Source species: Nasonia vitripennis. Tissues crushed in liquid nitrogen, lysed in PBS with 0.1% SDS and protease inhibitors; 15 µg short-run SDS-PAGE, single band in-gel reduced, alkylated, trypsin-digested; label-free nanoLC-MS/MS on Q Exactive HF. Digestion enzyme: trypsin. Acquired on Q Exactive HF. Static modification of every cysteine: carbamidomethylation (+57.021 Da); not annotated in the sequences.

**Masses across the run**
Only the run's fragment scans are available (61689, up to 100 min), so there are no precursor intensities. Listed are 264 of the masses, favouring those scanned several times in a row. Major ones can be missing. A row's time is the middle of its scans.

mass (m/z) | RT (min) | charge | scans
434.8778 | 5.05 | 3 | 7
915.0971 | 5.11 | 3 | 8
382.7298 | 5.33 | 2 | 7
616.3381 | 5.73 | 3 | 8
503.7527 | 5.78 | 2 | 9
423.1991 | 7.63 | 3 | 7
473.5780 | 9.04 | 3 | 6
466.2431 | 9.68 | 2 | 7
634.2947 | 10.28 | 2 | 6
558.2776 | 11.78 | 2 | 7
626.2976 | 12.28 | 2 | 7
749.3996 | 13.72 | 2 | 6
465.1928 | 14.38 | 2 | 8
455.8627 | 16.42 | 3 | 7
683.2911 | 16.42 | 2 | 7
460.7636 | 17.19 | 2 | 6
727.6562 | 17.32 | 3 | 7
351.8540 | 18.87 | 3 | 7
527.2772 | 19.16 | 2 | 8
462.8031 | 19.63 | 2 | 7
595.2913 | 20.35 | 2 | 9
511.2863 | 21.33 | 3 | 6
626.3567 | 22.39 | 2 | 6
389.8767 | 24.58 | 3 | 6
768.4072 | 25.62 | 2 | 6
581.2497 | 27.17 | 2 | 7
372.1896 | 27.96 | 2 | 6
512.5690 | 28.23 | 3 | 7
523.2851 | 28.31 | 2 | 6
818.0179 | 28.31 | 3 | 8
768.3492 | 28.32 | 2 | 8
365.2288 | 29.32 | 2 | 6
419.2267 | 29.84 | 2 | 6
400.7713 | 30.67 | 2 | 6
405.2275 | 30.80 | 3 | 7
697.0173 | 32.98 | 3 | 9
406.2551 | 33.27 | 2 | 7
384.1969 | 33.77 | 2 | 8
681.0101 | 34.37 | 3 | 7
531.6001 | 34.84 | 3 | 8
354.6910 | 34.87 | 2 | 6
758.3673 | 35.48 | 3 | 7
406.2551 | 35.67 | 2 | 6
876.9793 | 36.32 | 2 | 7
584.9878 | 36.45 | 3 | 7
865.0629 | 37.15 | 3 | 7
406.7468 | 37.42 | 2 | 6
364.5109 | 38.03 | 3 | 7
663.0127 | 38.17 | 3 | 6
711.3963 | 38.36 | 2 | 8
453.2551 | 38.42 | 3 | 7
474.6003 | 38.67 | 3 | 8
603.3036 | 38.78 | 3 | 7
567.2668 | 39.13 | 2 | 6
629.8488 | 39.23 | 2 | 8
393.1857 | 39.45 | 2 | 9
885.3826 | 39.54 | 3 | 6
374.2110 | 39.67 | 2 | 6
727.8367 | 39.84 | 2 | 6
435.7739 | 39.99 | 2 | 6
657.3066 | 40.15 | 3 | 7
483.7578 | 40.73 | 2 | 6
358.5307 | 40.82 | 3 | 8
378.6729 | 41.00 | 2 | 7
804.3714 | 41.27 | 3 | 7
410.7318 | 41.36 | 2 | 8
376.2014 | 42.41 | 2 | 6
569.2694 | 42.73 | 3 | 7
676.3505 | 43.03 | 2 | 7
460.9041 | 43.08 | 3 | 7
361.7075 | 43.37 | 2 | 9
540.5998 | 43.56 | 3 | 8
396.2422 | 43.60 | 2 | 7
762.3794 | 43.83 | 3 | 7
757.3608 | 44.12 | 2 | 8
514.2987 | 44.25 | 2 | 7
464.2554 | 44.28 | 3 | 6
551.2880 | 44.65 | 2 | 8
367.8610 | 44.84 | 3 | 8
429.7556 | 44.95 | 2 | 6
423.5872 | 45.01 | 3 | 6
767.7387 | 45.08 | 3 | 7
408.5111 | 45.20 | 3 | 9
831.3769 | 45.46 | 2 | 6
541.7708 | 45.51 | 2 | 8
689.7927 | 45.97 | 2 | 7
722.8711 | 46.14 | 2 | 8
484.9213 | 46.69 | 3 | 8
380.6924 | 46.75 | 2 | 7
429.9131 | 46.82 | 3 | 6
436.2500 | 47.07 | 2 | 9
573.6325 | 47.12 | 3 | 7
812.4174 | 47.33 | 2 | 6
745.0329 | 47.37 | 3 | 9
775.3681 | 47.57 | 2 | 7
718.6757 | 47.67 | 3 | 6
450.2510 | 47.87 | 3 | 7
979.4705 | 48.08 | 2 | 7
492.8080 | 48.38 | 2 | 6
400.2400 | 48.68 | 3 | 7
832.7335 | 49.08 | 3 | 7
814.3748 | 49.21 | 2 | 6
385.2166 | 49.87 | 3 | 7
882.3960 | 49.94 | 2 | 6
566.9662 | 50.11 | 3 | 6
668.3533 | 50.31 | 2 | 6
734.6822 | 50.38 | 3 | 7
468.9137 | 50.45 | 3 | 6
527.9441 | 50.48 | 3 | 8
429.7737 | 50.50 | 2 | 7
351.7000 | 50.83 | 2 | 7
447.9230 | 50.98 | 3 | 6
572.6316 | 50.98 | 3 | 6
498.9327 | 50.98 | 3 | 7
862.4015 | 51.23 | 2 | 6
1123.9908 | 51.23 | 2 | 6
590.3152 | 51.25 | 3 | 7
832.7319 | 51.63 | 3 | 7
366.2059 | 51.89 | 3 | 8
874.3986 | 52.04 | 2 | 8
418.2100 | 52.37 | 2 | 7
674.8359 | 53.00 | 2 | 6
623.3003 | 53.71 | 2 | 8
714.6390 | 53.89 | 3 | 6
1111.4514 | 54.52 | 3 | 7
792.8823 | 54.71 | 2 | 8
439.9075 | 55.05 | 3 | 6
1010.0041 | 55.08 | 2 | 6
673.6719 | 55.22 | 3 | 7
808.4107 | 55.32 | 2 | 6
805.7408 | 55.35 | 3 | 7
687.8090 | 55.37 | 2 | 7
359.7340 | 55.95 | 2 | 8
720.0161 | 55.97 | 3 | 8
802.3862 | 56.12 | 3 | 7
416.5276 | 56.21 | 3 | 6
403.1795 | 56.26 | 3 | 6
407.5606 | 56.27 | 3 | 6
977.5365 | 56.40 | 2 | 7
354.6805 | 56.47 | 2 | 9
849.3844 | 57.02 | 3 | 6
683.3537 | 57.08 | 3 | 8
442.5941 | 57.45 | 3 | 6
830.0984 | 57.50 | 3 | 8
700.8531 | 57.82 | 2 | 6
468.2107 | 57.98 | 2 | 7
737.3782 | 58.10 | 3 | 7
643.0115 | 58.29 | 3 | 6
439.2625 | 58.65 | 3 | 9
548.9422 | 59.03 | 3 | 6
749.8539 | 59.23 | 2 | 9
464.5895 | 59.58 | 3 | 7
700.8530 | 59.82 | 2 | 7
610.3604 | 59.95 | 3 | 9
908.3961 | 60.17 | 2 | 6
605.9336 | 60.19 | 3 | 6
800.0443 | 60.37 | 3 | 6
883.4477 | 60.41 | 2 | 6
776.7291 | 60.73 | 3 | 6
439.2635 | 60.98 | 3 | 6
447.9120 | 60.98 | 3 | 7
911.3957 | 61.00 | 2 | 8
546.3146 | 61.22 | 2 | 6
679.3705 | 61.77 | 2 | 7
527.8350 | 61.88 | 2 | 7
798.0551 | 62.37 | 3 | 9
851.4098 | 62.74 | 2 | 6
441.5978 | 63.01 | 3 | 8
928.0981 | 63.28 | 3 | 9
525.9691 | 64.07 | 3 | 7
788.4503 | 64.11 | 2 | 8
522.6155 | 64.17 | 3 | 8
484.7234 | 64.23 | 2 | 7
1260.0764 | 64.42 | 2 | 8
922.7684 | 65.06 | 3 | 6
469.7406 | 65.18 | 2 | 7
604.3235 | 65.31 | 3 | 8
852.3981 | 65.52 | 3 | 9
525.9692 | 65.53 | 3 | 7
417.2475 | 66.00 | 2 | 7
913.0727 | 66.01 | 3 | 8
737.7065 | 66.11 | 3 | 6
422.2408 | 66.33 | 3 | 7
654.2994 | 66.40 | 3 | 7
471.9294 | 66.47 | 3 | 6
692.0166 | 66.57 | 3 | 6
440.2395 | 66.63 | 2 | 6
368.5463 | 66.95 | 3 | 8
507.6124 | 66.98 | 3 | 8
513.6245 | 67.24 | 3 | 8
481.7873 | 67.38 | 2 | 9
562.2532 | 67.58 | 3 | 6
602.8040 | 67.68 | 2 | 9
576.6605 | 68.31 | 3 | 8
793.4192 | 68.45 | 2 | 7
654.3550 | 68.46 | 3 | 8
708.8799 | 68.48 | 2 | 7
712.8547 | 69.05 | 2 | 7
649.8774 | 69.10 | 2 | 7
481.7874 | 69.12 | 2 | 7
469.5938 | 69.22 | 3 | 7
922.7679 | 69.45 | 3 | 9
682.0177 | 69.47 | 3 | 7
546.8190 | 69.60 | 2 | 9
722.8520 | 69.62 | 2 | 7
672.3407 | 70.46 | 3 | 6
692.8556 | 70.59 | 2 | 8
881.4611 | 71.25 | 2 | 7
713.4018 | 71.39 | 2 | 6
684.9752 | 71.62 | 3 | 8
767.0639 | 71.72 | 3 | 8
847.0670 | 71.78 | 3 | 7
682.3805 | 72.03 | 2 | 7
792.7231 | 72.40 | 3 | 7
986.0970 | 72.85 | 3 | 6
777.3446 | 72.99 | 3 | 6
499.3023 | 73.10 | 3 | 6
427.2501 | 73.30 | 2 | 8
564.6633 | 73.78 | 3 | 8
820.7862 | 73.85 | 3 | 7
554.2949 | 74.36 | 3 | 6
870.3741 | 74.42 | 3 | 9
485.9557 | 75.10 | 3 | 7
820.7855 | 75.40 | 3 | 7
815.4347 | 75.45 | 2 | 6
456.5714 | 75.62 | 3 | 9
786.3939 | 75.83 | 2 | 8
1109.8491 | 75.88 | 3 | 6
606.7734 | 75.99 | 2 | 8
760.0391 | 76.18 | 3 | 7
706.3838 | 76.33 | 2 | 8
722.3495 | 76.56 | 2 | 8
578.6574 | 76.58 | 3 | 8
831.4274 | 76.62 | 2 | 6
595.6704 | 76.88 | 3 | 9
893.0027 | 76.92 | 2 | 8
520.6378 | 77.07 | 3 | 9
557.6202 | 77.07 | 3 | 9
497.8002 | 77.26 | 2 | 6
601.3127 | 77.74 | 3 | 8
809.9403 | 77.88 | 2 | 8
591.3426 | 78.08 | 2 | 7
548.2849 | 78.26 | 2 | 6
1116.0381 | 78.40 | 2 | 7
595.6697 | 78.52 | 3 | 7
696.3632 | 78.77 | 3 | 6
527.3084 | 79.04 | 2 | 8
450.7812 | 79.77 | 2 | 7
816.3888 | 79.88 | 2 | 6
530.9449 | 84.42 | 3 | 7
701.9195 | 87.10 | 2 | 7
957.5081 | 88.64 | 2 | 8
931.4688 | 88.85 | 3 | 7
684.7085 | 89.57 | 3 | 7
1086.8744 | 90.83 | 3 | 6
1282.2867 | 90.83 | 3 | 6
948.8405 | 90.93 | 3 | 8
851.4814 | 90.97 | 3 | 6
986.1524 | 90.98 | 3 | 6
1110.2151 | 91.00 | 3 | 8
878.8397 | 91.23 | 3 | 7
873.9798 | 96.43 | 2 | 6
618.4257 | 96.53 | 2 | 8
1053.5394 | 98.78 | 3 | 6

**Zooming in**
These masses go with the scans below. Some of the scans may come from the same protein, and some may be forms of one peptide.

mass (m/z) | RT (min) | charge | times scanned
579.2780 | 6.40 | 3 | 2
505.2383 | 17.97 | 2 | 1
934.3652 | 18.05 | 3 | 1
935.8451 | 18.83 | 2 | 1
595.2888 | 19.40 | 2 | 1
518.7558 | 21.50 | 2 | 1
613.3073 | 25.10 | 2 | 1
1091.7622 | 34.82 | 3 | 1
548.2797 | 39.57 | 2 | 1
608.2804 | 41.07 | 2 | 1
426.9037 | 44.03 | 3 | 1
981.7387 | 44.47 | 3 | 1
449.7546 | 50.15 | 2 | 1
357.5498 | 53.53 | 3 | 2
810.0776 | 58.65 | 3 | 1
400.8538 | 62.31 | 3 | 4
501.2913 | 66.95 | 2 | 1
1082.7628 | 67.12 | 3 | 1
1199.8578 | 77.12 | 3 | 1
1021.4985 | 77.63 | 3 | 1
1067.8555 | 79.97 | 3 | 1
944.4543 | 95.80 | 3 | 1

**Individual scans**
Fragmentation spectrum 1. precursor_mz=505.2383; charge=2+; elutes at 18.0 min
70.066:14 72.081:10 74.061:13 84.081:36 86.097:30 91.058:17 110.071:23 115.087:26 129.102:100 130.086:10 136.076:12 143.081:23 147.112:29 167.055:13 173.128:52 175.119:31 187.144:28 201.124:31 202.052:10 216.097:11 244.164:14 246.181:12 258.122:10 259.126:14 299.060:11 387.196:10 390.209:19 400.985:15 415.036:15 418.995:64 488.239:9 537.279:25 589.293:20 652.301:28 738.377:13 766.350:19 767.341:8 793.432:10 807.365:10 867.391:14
Peptide call: AATNDFNTR (confident)
Protein: Galactokinase (A0A7M7Q5Z6)
Annotation: 74.061 imm T, 115.087 a2+, 143.081 b2+, 175.119 y1+, 390.209 y3+, 537.279 y4+, 652.301 y5+, 766.350 y6+, 867.391 y7+

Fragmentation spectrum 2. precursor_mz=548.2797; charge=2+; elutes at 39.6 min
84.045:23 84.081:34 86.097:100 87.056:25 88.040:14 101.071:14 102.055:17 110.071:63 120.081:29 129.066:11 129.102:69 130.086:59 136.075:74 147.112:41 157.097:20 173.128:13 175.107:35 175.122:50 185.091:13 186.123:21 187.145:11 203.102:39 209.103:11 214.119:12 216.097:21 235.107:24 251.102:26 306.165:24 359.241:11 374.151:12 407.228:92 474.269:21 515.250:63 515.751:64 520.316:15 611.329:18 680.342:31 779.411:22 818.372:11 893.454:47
Peptide call: TTNVCIPYK (confident)
Protein: Uncharacterized protein (100116852, A0A7M7Q8A9)
Annotation: 84.081 imm K-NH3, 86.097 imm L/I, 87.056 imm N, 129.102 y1-H2O+, 130.086 y1-NH3+, 136.075 imm Y, 147.112 y1+, 175.107 a2+, 185.091 b2-H2O+, 186.123 int(NV-CO), 203.102 b2+, 214.119 int(NV), 216.097 int(TN), 374.151 int(NVC), 407.228 y3+, 520.316 y4+, 680.342 y5+, 779.411 y6+, 893.454 y7+

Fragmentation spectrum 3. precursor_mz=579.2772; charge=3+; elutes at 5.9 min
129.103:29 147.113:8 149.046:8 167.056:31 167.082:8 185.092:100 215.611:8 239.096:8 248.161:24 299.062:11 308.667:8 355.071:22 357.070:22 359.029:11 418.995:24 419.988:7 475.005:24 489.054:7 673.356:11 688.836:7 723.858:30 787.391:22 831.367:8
Peptide call: not identified

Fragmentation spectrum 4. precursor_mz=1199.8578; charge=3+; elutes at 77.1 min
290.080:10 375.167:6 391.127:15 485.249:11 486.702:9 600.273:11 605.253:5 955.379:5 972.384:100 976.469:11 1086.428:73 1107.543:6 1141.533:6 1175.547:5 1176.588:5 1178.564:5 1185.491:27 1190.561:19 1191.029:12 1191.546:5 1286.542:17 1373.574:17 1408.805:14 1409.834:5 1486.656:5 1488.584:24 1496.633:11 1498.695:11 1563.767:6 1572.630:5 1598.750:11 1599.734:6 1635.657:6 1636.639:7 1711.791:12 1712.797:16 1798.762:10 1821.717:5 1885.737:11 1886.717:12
Peptide call: TICETPGCIHAASSILSYM[Oxidation]DSTVNPCDDFYR picked at isotope +1 (likely) or TICETPTCISAATSILENM[Oxidation]DTSVNPCDDFYR (unlikely)
More than one sequence is compatible with the scan.
Protein: Membrane metallo-endopeptidase-like 1 (A0A7M7H6E2), if the peptide is right
Annotation under the best match: 290.080 int(CE), 375.167 b3+, 391.127 int(CET), 485.249 y3+, 486.702 y7++, 600.273 y4+, 605.253 b5+, 955.379 y7-NH3+, 972.384 y7+, 1086.428 y8+, 1185.491 y9+, 1286.542 y10+, 1373.574 y11+, 1488.584 y12+, 1496.633 y26++, 1598.750 b15+, 1635.657 y13+, 1711.791 b16+, 1712.797 b16+ M+1, 1798.762 prec++, 1885.737 y15+

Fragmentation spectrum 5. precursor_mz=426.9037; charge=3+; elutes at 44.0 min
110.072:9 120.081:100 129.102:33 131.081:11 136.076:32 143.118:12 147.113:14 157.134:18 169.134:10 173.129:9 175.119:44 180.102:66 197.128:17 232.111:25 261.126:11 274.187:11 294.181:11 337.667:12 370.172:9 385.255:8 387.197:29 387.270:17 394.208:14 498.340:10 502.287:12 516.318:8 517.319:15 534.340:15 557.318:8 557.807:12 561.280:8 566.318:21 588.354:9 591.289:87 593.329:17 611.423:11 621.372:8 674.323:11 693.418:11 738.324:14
Peptide call: FQREPSFLVR (confident)
Protein: Galactokinase (A0A7M7Q5Z6)
Annotation: 120.081 imm F, 175.119 y1+, 274.187 y2+, 387.270 y3+, 502.287 y8++, 517.319 y4-NH3+, 534.340 y4+, 557.318 y9-H2O++, 557.807 y9-NH3++, 561.280 b4+, 566.318 y9++, 621.372 y5+

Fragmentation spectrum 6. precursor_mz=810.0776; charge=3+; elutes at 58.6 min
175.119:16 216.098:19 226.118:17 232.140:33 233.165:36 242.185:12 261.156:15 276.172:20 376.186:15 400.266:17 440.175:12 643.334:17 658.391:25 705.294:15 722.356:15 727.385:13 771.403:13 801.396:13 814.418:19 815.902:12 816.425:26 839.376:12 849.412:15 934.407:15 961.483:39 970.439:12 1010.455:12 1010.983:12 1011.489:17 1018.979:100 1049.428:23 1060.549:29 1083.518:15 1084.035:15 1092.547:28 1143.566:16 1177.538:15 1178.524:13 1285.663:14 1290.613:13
Peptide call: IFDLNKPEADPQVFSGHTSGIR (probable)
Protein: Serine-threonine kinase receptor-associated protein (100118098, A0A7M7G1Q3)
Annotation: 175.119 y1+, 233.165 a2+, 261.156 b2+, 376.186 b3+, 643.334 y12++, 727.385 y7+, 814.418 y8+, 849.412 y16++, 961.483 y9+, 1060.549 y10+, 1143.566 b10+, 1285.663 y12+

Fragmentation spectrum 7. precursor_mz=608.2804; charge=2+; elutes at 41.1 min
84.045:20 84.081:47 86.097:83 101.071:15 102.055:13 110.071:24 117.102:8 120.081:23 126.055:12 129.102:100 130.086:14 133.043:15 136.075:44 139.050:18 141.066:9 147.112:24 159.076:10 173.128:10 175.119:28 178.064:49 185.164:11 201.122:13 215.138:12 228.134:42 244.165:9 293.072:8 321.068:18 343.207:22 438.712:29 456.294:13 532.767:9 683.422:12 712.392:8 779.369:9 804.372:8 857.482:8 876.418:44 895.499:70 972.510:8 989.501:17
Peptide call: CCPDNILPAR (probable)
Protein: Papilin (A0A7M7QCG3)
Annotation: 86.097 imm L/I, 133.043 a1+, 175.119 y1+, 293.072 a2+, 321.068 b2+, 343.207 y3+, 456.294 y4+, 683.422 y6+, 895.499 y8+

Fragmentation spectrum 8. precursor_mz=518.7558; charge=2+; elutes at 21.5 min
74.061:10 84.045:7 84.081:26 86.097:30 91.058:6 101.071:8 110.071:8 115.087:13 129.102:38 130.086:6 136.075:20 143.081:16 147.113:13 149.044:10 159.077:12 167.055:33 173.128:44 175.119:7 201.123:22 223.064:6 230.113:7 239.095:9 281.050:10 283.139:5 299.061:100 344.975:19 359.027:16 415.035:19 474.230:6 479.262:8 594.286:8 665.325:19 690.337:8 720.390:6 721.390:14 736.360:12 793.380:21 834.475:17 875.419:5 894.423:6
Peptide call: AATGAADFNAK (confident)
Protein: Serine-threonine kinase receptor-associated protein (100118098, A0A7M7G1Q3)
Annotation: 74.061 imm T, 84.081 imm K-NH3, 115.087 a2+, 129.102 y1-H2O+, 130.086 y1-NH3+, 143.081 b2+, 147.113 y1+, 201.123 y2-NH3+, 230.113 int(ATG), 283.139 b4-H2O+, 474.230 y10-H2O++, 479.262 y4+, 594.286 y5+, 665.325 y6+, 736.360 y7+, 793.380 y8+, 894.423 y9+

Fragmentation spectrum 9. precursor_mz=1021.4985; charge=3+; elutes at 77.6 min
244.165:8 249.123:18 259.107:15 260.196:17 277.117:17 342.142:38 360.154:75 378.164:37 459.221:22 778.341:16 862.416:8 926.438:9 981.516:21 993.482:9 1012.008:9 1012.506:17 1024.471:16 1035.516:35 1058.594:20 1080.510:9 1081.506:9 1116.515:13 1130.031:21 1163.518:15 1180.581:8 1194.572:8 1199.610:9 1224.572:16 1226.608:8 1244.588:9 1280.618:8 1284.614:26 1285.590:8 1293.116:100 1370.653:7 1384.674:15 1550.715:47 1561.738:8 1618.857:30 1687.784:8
Peptide call: EFTVPTQVNSASLHPDNSIFVCGGEDLK picked at isotope +1 (probable)
Protein: Serine-threonine kinase receptor-associated protein (100118098, A0A7M7G1Q3)
Annotation: 249.123 a2+, 259.107 b2-H2O+, 260.196 y2+, 277.117 b2+, 360.154 b3-H2O+, 378.164 b3+, 459.221 b4-H2O+, 778.341 y7+, 862.416 b16++, 1024.471 y9+, 1080.510 y20++, 1130.031 y21++, 1224.572 y11+, 1244.588 y23++, 1284.614 y24-NH3++, 1293.116 y24++, 1384.674 y26-NH3++, 1550.715 y14+, 1687.784 y15+

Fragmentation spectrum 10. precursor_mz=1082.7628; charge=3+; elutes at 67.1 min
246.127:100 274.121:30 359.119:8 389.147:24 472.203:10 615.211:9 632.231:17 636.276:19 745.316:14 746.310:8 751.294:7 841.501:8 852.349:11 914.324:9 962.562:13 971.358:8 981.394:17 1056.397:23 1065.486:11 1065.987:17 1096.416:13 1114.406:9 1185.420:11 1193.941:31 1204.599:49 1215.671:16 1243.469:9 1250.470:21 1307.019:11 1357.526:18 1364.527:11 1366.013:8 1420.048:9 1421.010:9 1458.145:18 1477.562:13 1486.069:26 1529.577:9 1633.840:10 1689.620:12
Peptide call: CIDQDLICDGIDHCGDNFDETDCTAER picked at isotope +2 (confident)
Protein: Uncharacterized protein (100116852, A0A7M7Q8A9)
Annotation: 246.127 a2+, 274.121 b2+, 359.119 int(DQD), 389.147 b3+, 472.203 int(IDQD), 615.211 b5-NH3+, 632.231 b5+, 636.276 y5+, 745.316 b6+, 751.294 y6+, 852.349 y7+, 971.358 y16++, 981.394 y8+, 1056.397 y18++, 1096.416 y9+, 1185.420 y20-NH3++, 1193.941 y20++, 1250.470 y21++, 1307.019 y22++, 1357.526 y11+, 1364.527 y23++, 1420.048 y24-NH3++, 1477.562 y25-NH3++, 1486.069 y25++, 1529.577 y13+, 1689.620 y14+

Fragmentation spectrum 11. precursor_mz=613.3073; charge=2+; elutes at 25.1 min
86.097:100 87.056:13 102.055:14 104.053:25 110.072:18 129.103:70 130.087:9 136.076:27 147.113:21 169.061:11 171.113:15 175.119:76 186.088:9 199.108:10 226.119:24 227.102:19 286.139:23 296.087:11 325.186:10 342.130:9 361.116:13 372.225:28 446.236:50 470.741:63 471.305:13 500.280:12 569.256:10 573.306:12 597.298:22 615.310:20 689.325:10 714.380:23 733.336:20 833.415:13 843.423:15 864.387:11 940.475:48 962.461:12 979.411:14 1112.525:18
Peptide call: IGDPEVDQPQK (confident)
Protein: Elongation factor Ts, mitochondrial (100114209, A0A7M7H8T5)
Annotation: 86.097 imm L/I, 102.055 imm E, 129.103 y1-H2O+, 130.087 y1-NH3+, 147.113 y1+, 171.113 b2+, 199.108 int(PE-CO), 226.119 int(QP), 227.102 int(PE), 286.139 b3+, 342.130 int(DPE), 372.225 y3+, 470.741 y8++, 500.280 y4+, 569.256 int(PEVDQ), 597.298 y5-H2O+, 615.310 y5+, 714.380 y6+, 843.423 y7+, 940.475 y8+, 1112.525 y10+
Probably co-isolated: VYRIEGDEANNEPSSR (3+), giving 175.119 y1+, 446.236 y4+, 689.325 y6+, 833.415 b7+, 962.461 b8+

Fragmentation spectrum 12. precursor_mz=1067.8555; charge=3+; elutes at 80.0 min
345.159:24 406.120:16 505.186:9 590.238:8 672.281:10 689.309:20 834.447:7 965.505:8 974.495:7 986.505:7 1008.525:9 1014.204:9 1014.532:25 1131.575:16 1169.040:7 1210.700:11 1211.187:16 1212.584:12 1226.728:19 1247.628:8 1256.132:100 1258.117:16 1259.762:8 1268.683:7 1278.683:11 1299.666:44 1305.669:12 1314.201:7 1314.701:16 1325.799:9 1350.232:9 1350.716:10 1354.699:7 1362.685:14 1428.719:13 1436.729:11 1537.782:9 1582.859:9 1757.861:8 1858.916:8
Peptide call: ALCMNVPDDVILTGYTHPAPAEAGPITYGR picked at isotope +2 (probable)
Protein: Elongation factor Ts, mitochondrial (100114209, A0A7M7H8T5)
Annotation: 345.159 b3+, 406.120 int(CMN), 505.186 int(CMNV), 590.238 b5+, 672.281 b6-NH3+, 689.309 b6+, 834.447 y8+, 986.505 y19++, 1131.575 y11+, 1247.628 y24-NH3++, 1256.132 y24++, 1299.666 y13+, 1305.669 y25++, 1362.685 y26++, 1436.729 y14+, 1537.782 y15+, 1757.861 y17+, 1858.916 y18+

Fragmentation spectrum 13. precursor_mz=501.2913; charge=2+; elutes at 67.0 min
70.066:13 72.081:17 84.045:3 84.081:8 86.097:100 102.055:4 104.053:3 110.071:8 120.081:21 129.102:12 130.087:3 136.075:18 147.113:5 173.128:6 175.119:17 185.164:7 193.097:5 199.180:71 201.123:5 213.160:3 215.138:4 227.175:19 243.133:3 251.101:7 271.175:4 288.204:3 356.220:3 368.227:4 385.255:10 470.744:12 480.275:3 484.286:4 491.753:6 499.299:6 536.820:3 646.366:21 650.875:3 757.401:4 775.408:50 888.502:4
Peptide call: LIEFNPLR (confident)
Protein: Galactokinase (A0A7M7Q5Z6)
Annotation: 70.066 imm P, 84.045 imm E-H2O, 86.097 imm L/I, 102.055 imm E, 120.081 imm F, 175.119 y1+, 199.180 a2+, 215.138 int(IE-CO), 227.175 b2+, 243.133 int(IE), 271.175 y2-NH3+, 288.204 y2+, 356.220 b3+, 368.227 y3-NH3+, 385.255 y3+, 499.299 y4+, 646.366 y5+, 757.401 y6-H2O+, 775.408 y6+, 888.502 y7+

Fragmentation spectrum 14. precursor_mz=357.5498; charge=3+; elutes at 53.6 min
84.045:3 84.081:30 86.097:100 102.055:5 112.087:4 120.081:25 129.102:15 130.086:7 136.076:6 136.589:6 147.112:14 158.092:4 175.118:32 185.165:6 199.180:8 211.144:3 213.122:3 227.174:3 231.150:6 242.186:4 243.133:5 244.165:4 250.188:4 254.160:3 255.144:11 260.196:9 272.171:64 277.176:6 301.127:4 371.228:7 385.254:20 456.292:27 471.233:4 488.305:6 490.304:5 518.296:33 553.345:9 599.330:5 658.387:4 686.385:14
Peptide call: KLEFPAIPR (confident)
Protein: Serine-threonine kinase receptor-associated protein (100118098, A0A7M7G1Q3)
Annotation: 84.045 imm E-H2O, 84.081 imm K-NH3, 86.097 imm L/I, 102.055 imm E, 112.087 imm R-NH3, 120.081 imm F, 136.589 y2++, 158.092 y1-NH3+, 175.118 y1+, 211.144 int(IP), 242.186 b2+, 243.133 int(LE), 254.160 y2-H2O+, 255.144 y2-NH3+, 272.171 y2+, 277.176 y5++, 371.228 b3+, 385.254 y3+, 456.292 y4+, 490.304 a4+, 518.296 b4+, 553.345 y5+, 658.387 a6+, 686.385 b6+

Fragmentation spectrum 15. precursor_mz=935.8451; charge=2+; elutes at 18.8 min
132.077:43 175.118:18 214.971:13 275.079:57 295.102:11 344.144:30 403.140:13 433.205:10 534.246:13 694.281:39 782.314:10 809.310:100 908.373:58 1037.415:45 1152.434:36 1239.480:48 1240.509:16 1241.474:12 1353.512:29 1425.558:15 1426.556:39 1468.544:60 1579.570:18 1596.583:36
Peptide call: NCQDNSDEVDCTEER (confident)
Protein: Uncharacterized protein (100116852, A0A7M7Q8A9)
Annotation: 175.118 y1+, 275.079 b2+, 344.144 int(DEV), 403.140 b3+, 433.205 y3+, 534.246 y4+, 694.281 y5+, 809.310 y6+, 908.373 y7+, 1037.415 y8+, 1152.434 y9+, 1239.480 y10+, 1353.512 y11+, 1468.544 y12+, 1579.570 y13-NH3+, 1596.583 y13+

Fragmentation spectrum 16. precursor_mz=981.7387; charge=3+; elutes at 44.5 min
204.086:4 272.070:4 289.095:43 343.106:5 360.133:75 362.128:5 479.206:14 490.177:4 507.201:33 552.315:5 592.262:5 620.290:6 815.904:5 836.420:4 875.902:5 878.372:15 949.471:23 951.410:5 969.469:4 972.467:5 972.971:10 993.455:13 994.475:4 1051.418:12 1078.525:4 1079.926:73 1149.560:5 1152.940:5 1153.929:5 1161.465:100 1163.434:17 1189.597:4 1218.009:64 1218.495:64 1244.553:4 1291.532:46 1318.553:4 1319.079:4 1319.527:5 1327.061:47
Peptide call: CQAFIYGGCEGNANRYETEEQCER picked at isotope +2 (probable)
Protein: Papilin (A0A7M7QCG3)
Annotation: 272.070 b2-NH3+, 289.095 b2+, 343.106 b3-NH3+, 360.133 b3+, 479.206 a4+, 490.177 b4-NH3+, 507.201 b4+, 592.262 y4+, 620.290 b5+, 878.372 y14++, 1051.418 y17++, 1079.926 y18++, 1152.940 y19-NH3++, 1161.465 y19++, 1218.009 y20++, 1291.532 y21++, 1318.553 y22-NH3++, 1319.527 b22++, 1327.061 y22++

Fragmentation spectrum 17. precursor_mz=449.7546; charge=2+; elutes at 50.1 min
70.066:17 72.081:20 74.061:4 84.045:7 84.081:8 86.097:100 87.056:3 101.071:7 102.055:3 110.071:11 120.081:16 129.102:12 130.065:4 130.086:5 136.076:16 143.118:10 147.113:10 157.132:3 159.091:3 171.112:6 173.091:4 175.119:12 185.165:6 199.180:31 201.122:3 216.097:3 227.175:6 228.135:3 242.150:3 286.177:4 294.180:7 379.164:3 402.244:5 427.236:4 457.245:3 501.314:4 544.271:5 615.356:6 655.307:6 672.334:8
Peptide call: LLQSYFK (confident)
Protein: Uncharacterized protein (100114362, A0A7M7H0Y5)
Annotation: 84.045 imm Q-NH3, 84.081 imm K-NH3, 86.097 imm L/I, 101.071 imm Q, 120.081 imm F, 129.102 y1-H2O+, 130.086 y1-NH3+, 136.076 imm Y, 147.113 y1+, 199.180 a2+, 216.097 int(QS), 227.175 b2+, 242.150 int(LQ), 294.180 y2+, 457.245 y3+, 544.271 y4+, 655.307 y5-NH3+, 672.334 y5+

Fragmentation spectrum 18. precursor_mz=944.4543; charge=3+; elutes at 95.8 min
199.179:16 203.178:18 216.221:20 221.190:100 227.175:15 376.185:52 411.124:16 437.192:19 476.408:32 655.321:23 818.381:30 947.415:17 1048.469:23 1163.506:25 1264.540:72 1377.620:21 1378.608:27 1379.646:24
Peptide call: no peptide assigned
A peptide near this m/z would explain some peaks: IFDLLMYVDQNVLTDTEYFEFGR (3+), giving 376.185 b3+, 655.321 y5+, 818.381 y6+, 1048.469 y8+, 1163.506 y9+, 1264.540 y10+

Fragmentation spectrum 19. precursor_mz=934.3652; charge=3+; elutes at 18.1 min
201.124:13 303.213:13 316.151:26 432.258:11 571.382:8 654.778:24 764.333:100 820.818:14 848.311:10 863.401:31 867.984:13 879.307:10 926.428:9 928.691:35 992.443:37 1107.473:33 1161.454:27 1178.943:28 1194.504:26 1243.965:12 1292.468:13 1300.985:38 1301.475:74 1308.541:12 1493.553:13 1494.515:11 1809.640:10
Peptide call: SIDECNGRNDCGDNSDEVGCDEKR (confident)
Protein: Uncharacterized protein (100116852, A0A7M7Q8A9)
Annotation: 201.124 b2+, 303.213 y2+, 316.151 b3+, 432.258 y3+, 654.778 y11++, 764.333 y6+, 820.818 y14++, 863.401 y7+, 928.691 prec-NH3+++, 992.443 y8+, 1107.473 y9+, 1161.454 b10+, 1178.943 y20++, 1194.504 y10+, 1292.468 y22-NH3++, 1300.985 y22++, 1308.541 y11+, 1493.553 b13+, 1809.640 b16+

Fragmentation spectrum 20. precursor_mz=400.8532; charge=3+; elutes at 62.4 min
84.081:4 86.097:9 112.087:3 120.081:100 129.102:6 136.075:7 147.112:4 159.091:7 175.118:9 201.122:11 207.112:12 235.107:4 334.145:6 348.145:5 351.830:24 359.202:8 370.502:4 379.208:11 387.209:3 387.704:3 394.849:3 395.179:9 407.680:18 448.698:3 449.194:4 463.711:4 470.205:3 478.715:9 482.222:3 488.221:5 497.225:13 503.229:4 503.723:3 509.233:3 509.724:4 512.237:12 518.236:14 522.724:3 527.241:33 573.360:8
Peptide call: none found

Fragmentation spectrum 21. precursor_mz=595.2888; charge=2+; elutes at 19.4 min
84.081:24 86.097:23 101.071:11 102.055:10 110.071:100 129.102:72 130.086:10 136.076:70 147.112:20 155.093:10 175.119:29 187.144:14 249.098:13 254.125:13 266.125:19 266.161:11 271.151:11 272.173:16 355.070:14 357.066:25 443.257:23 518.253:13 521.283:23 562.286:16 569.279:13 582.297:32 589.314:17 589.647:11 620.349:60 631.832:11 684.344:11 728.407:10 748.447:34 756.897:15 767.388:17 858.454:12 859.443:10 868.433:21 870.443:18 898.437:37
Peptide call: TGYTFANCKK (probable)
Protein: Elongation factor Ts, mitochondrial (100114209, A0A7M7H8T5)
Annotation: 84.081 imm K-NH3, 129.102 y1-H2O+, 130.086 y1-NH3+, 136.076 imm Y, 147.112 y1+, 767.388 y6+, 868.433 y7+
Probably co-isolated: NRPSGGISEHKVQFAR (3+), giving 175.119 y1+, 271.151 b2+, 521.283 y4+, 569.279 b6+, 620.349 y5+, 748.447 y6+, 898.437 b9+

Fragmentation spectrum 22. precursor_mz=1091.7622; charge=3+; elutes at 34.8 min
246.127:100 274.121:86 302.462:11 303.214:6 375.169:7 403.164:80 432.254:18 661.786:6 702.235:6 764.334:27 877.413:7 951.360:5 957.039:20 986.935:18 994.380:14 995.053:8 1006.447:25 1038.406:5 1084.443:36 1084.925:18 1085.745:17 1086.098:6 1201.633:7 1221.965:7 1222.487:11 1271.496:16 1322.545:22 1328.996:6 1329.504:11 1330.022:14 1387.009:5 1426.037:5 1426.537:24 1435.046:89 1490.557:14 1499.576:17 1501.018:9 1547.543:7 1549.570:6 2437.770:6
Peptide call: CLEPDDVCDGRQDCNDNSDEIGCDEKR picked at isotope +2 (probable)
Protein: Uncharacterized protein (100116852, A0A7M7Q8A9)
Annotation: 246.127 a2+, 274.121 b2+, 303.214 y2+, 375.169 a3+, 403.164 b3+, 432.254 y3+, 661.786 y11++, 702.235 int(PDDVCD), 764.334 y6+, 877.413 y7+, 957.039 y24+++, 1006.447 y8+, 1084.443 y18++, 1221.965 y20++, 1271.496 y21++, 1322.545 y11+, 1328.996 y22++, 1329.504 y22++ M+1, 1426.037 y24-H2O++, 1426.537 y24-NH3++, 1435.046 y24++, 1490.557 y25-H2O++, 1499.576 y25++

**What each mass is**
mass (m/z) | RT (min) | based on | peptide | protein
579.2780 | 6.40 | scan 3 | unlabelled | -
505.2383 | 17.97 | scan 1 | AATNDFNTR | Galactokinase (A0A7M7Q5Z6)
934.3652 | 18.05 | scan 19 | SIDECNGRNDCGDNSDEVGCDEKR | Uncharacterized protein (A0A7M7Q8A9)
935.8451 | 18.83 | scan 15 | NCQDNSDEVDCTEER | Uncharacterized protein (A0A7M7Q8A9)
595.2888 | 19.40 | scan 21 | TGYTFANCKK | Elongation factor Ts, mitochondrial (A0A7M7H8T5)
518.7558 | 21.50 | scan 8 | AATGAADFNAK | Serine-threonine kinase receptor-associated protein (A0A7M7G1Q3)
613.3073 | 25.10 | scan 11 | IGDPEVDQPQK | Elongation factor Ts, mitochondrial (A0A7M7H8T5)
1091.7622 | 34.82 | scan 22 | CLEPDDVCDGRQDCNDNSDEIGCDEKR picked at isotope +2 | Uncharacterized protein (A0A7M7Q8A9)
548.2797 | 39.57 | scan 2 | TTNVCIPYK | Uncharacterized protein (A0A7M7Q8A9)
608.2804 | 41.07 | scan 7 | CCPDNILPAR | Papilin (A0A7M7QCG3)
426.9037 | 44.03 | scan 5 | FQREPSFLVR | Galactokinase (A0A7M7Q5Z6)
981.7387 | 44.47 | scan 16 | CQAFIYGGCEGNANRYETEEQCER picked at isotope +2 | Papilin (A0A7M7QCG3)
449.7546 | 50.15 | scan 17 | LLQSYFK | Uncharacterized protein (A0A7M7H0Y5)
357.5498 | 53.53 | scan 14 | KLEFPAIPR | Serine-threonine kinase receptor-associated protein (A0A7M7G1Q3)
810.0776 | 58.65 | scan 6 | IFDLNKPEADPQVFSGHTSGIR | Serine-threonine kinase receptor-associated protein (A0A7M7G1Q3)
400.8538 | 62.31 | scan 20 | unlabelled | -
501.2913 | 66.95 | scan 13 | LIEFNPLR | Galactokinase (A0A7M7Q5Z6)
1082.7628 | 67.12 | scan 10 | CIDQDLICDGIDHCGDNFDETDCTAER picked at isotope +2 | Uncharacterized protein (A0A7M7Q8A9)
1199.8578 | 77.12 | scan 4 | TICETPGCIHAASSILSYM[Oxidation]DSTVNPCDDFYR picked at isotope +1 (uncertain) | Membrane metallo-endopeptidase-like 1 (A0A7M7H6E2), if the peptide is right
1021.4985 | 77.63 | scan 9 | EFTVPTQVNSASLHPDNSIFVCGGEDLK picked at isotope +1 | Serine-threonine kinase receptor-associated protein (A0A7M7G1Q3)
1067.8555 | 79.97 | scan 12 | ALCMNVPDDVILTGYTHPAPAEAGPITYGR picked at isotope +2 | Elongation factor Ts, mitochondrial (A0A7M7H8T5)
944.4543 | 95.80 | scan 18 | unlabelled | -

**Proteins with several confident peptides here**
- Scans 1, 5 and 13: 3 peptides of Galactokinase (A0A7M7Q5Z6). These scans cover residues 39-48, 221-228 and 252-260 of its 478 residues.
- Scans 2, 10, 15, 19 and 22: 5 peptides of Uncharacterized protein (100116852, A0A7M7Q8A9). These scans cover residues 58-72, 173-196, 207-215, 255-281 and 338-364 of its 409 residues.
- Scans 6, 8, 9 and 14: 4 peptides of Serine-threonine kinase receptor-associated protein (100118098, A0A7M7G1Q3). These scans cover residues 75-85, 127-148, 181-189 and 221-248 of its 329 residues.
- Scans 7 and 16: 2 peptides of Papilin (A0A7M7QCG3). These scans cover residues 1445-1454 and 2061-2084 of its 2786 residues.
- Scans 11, 12 and 21: 3 peptides of Elongation factor Ts, mitochondrial (100114209, A0A7M7H8T5). These scans cover residues 32-41, 174-203 and 235-245 of its 302 residues.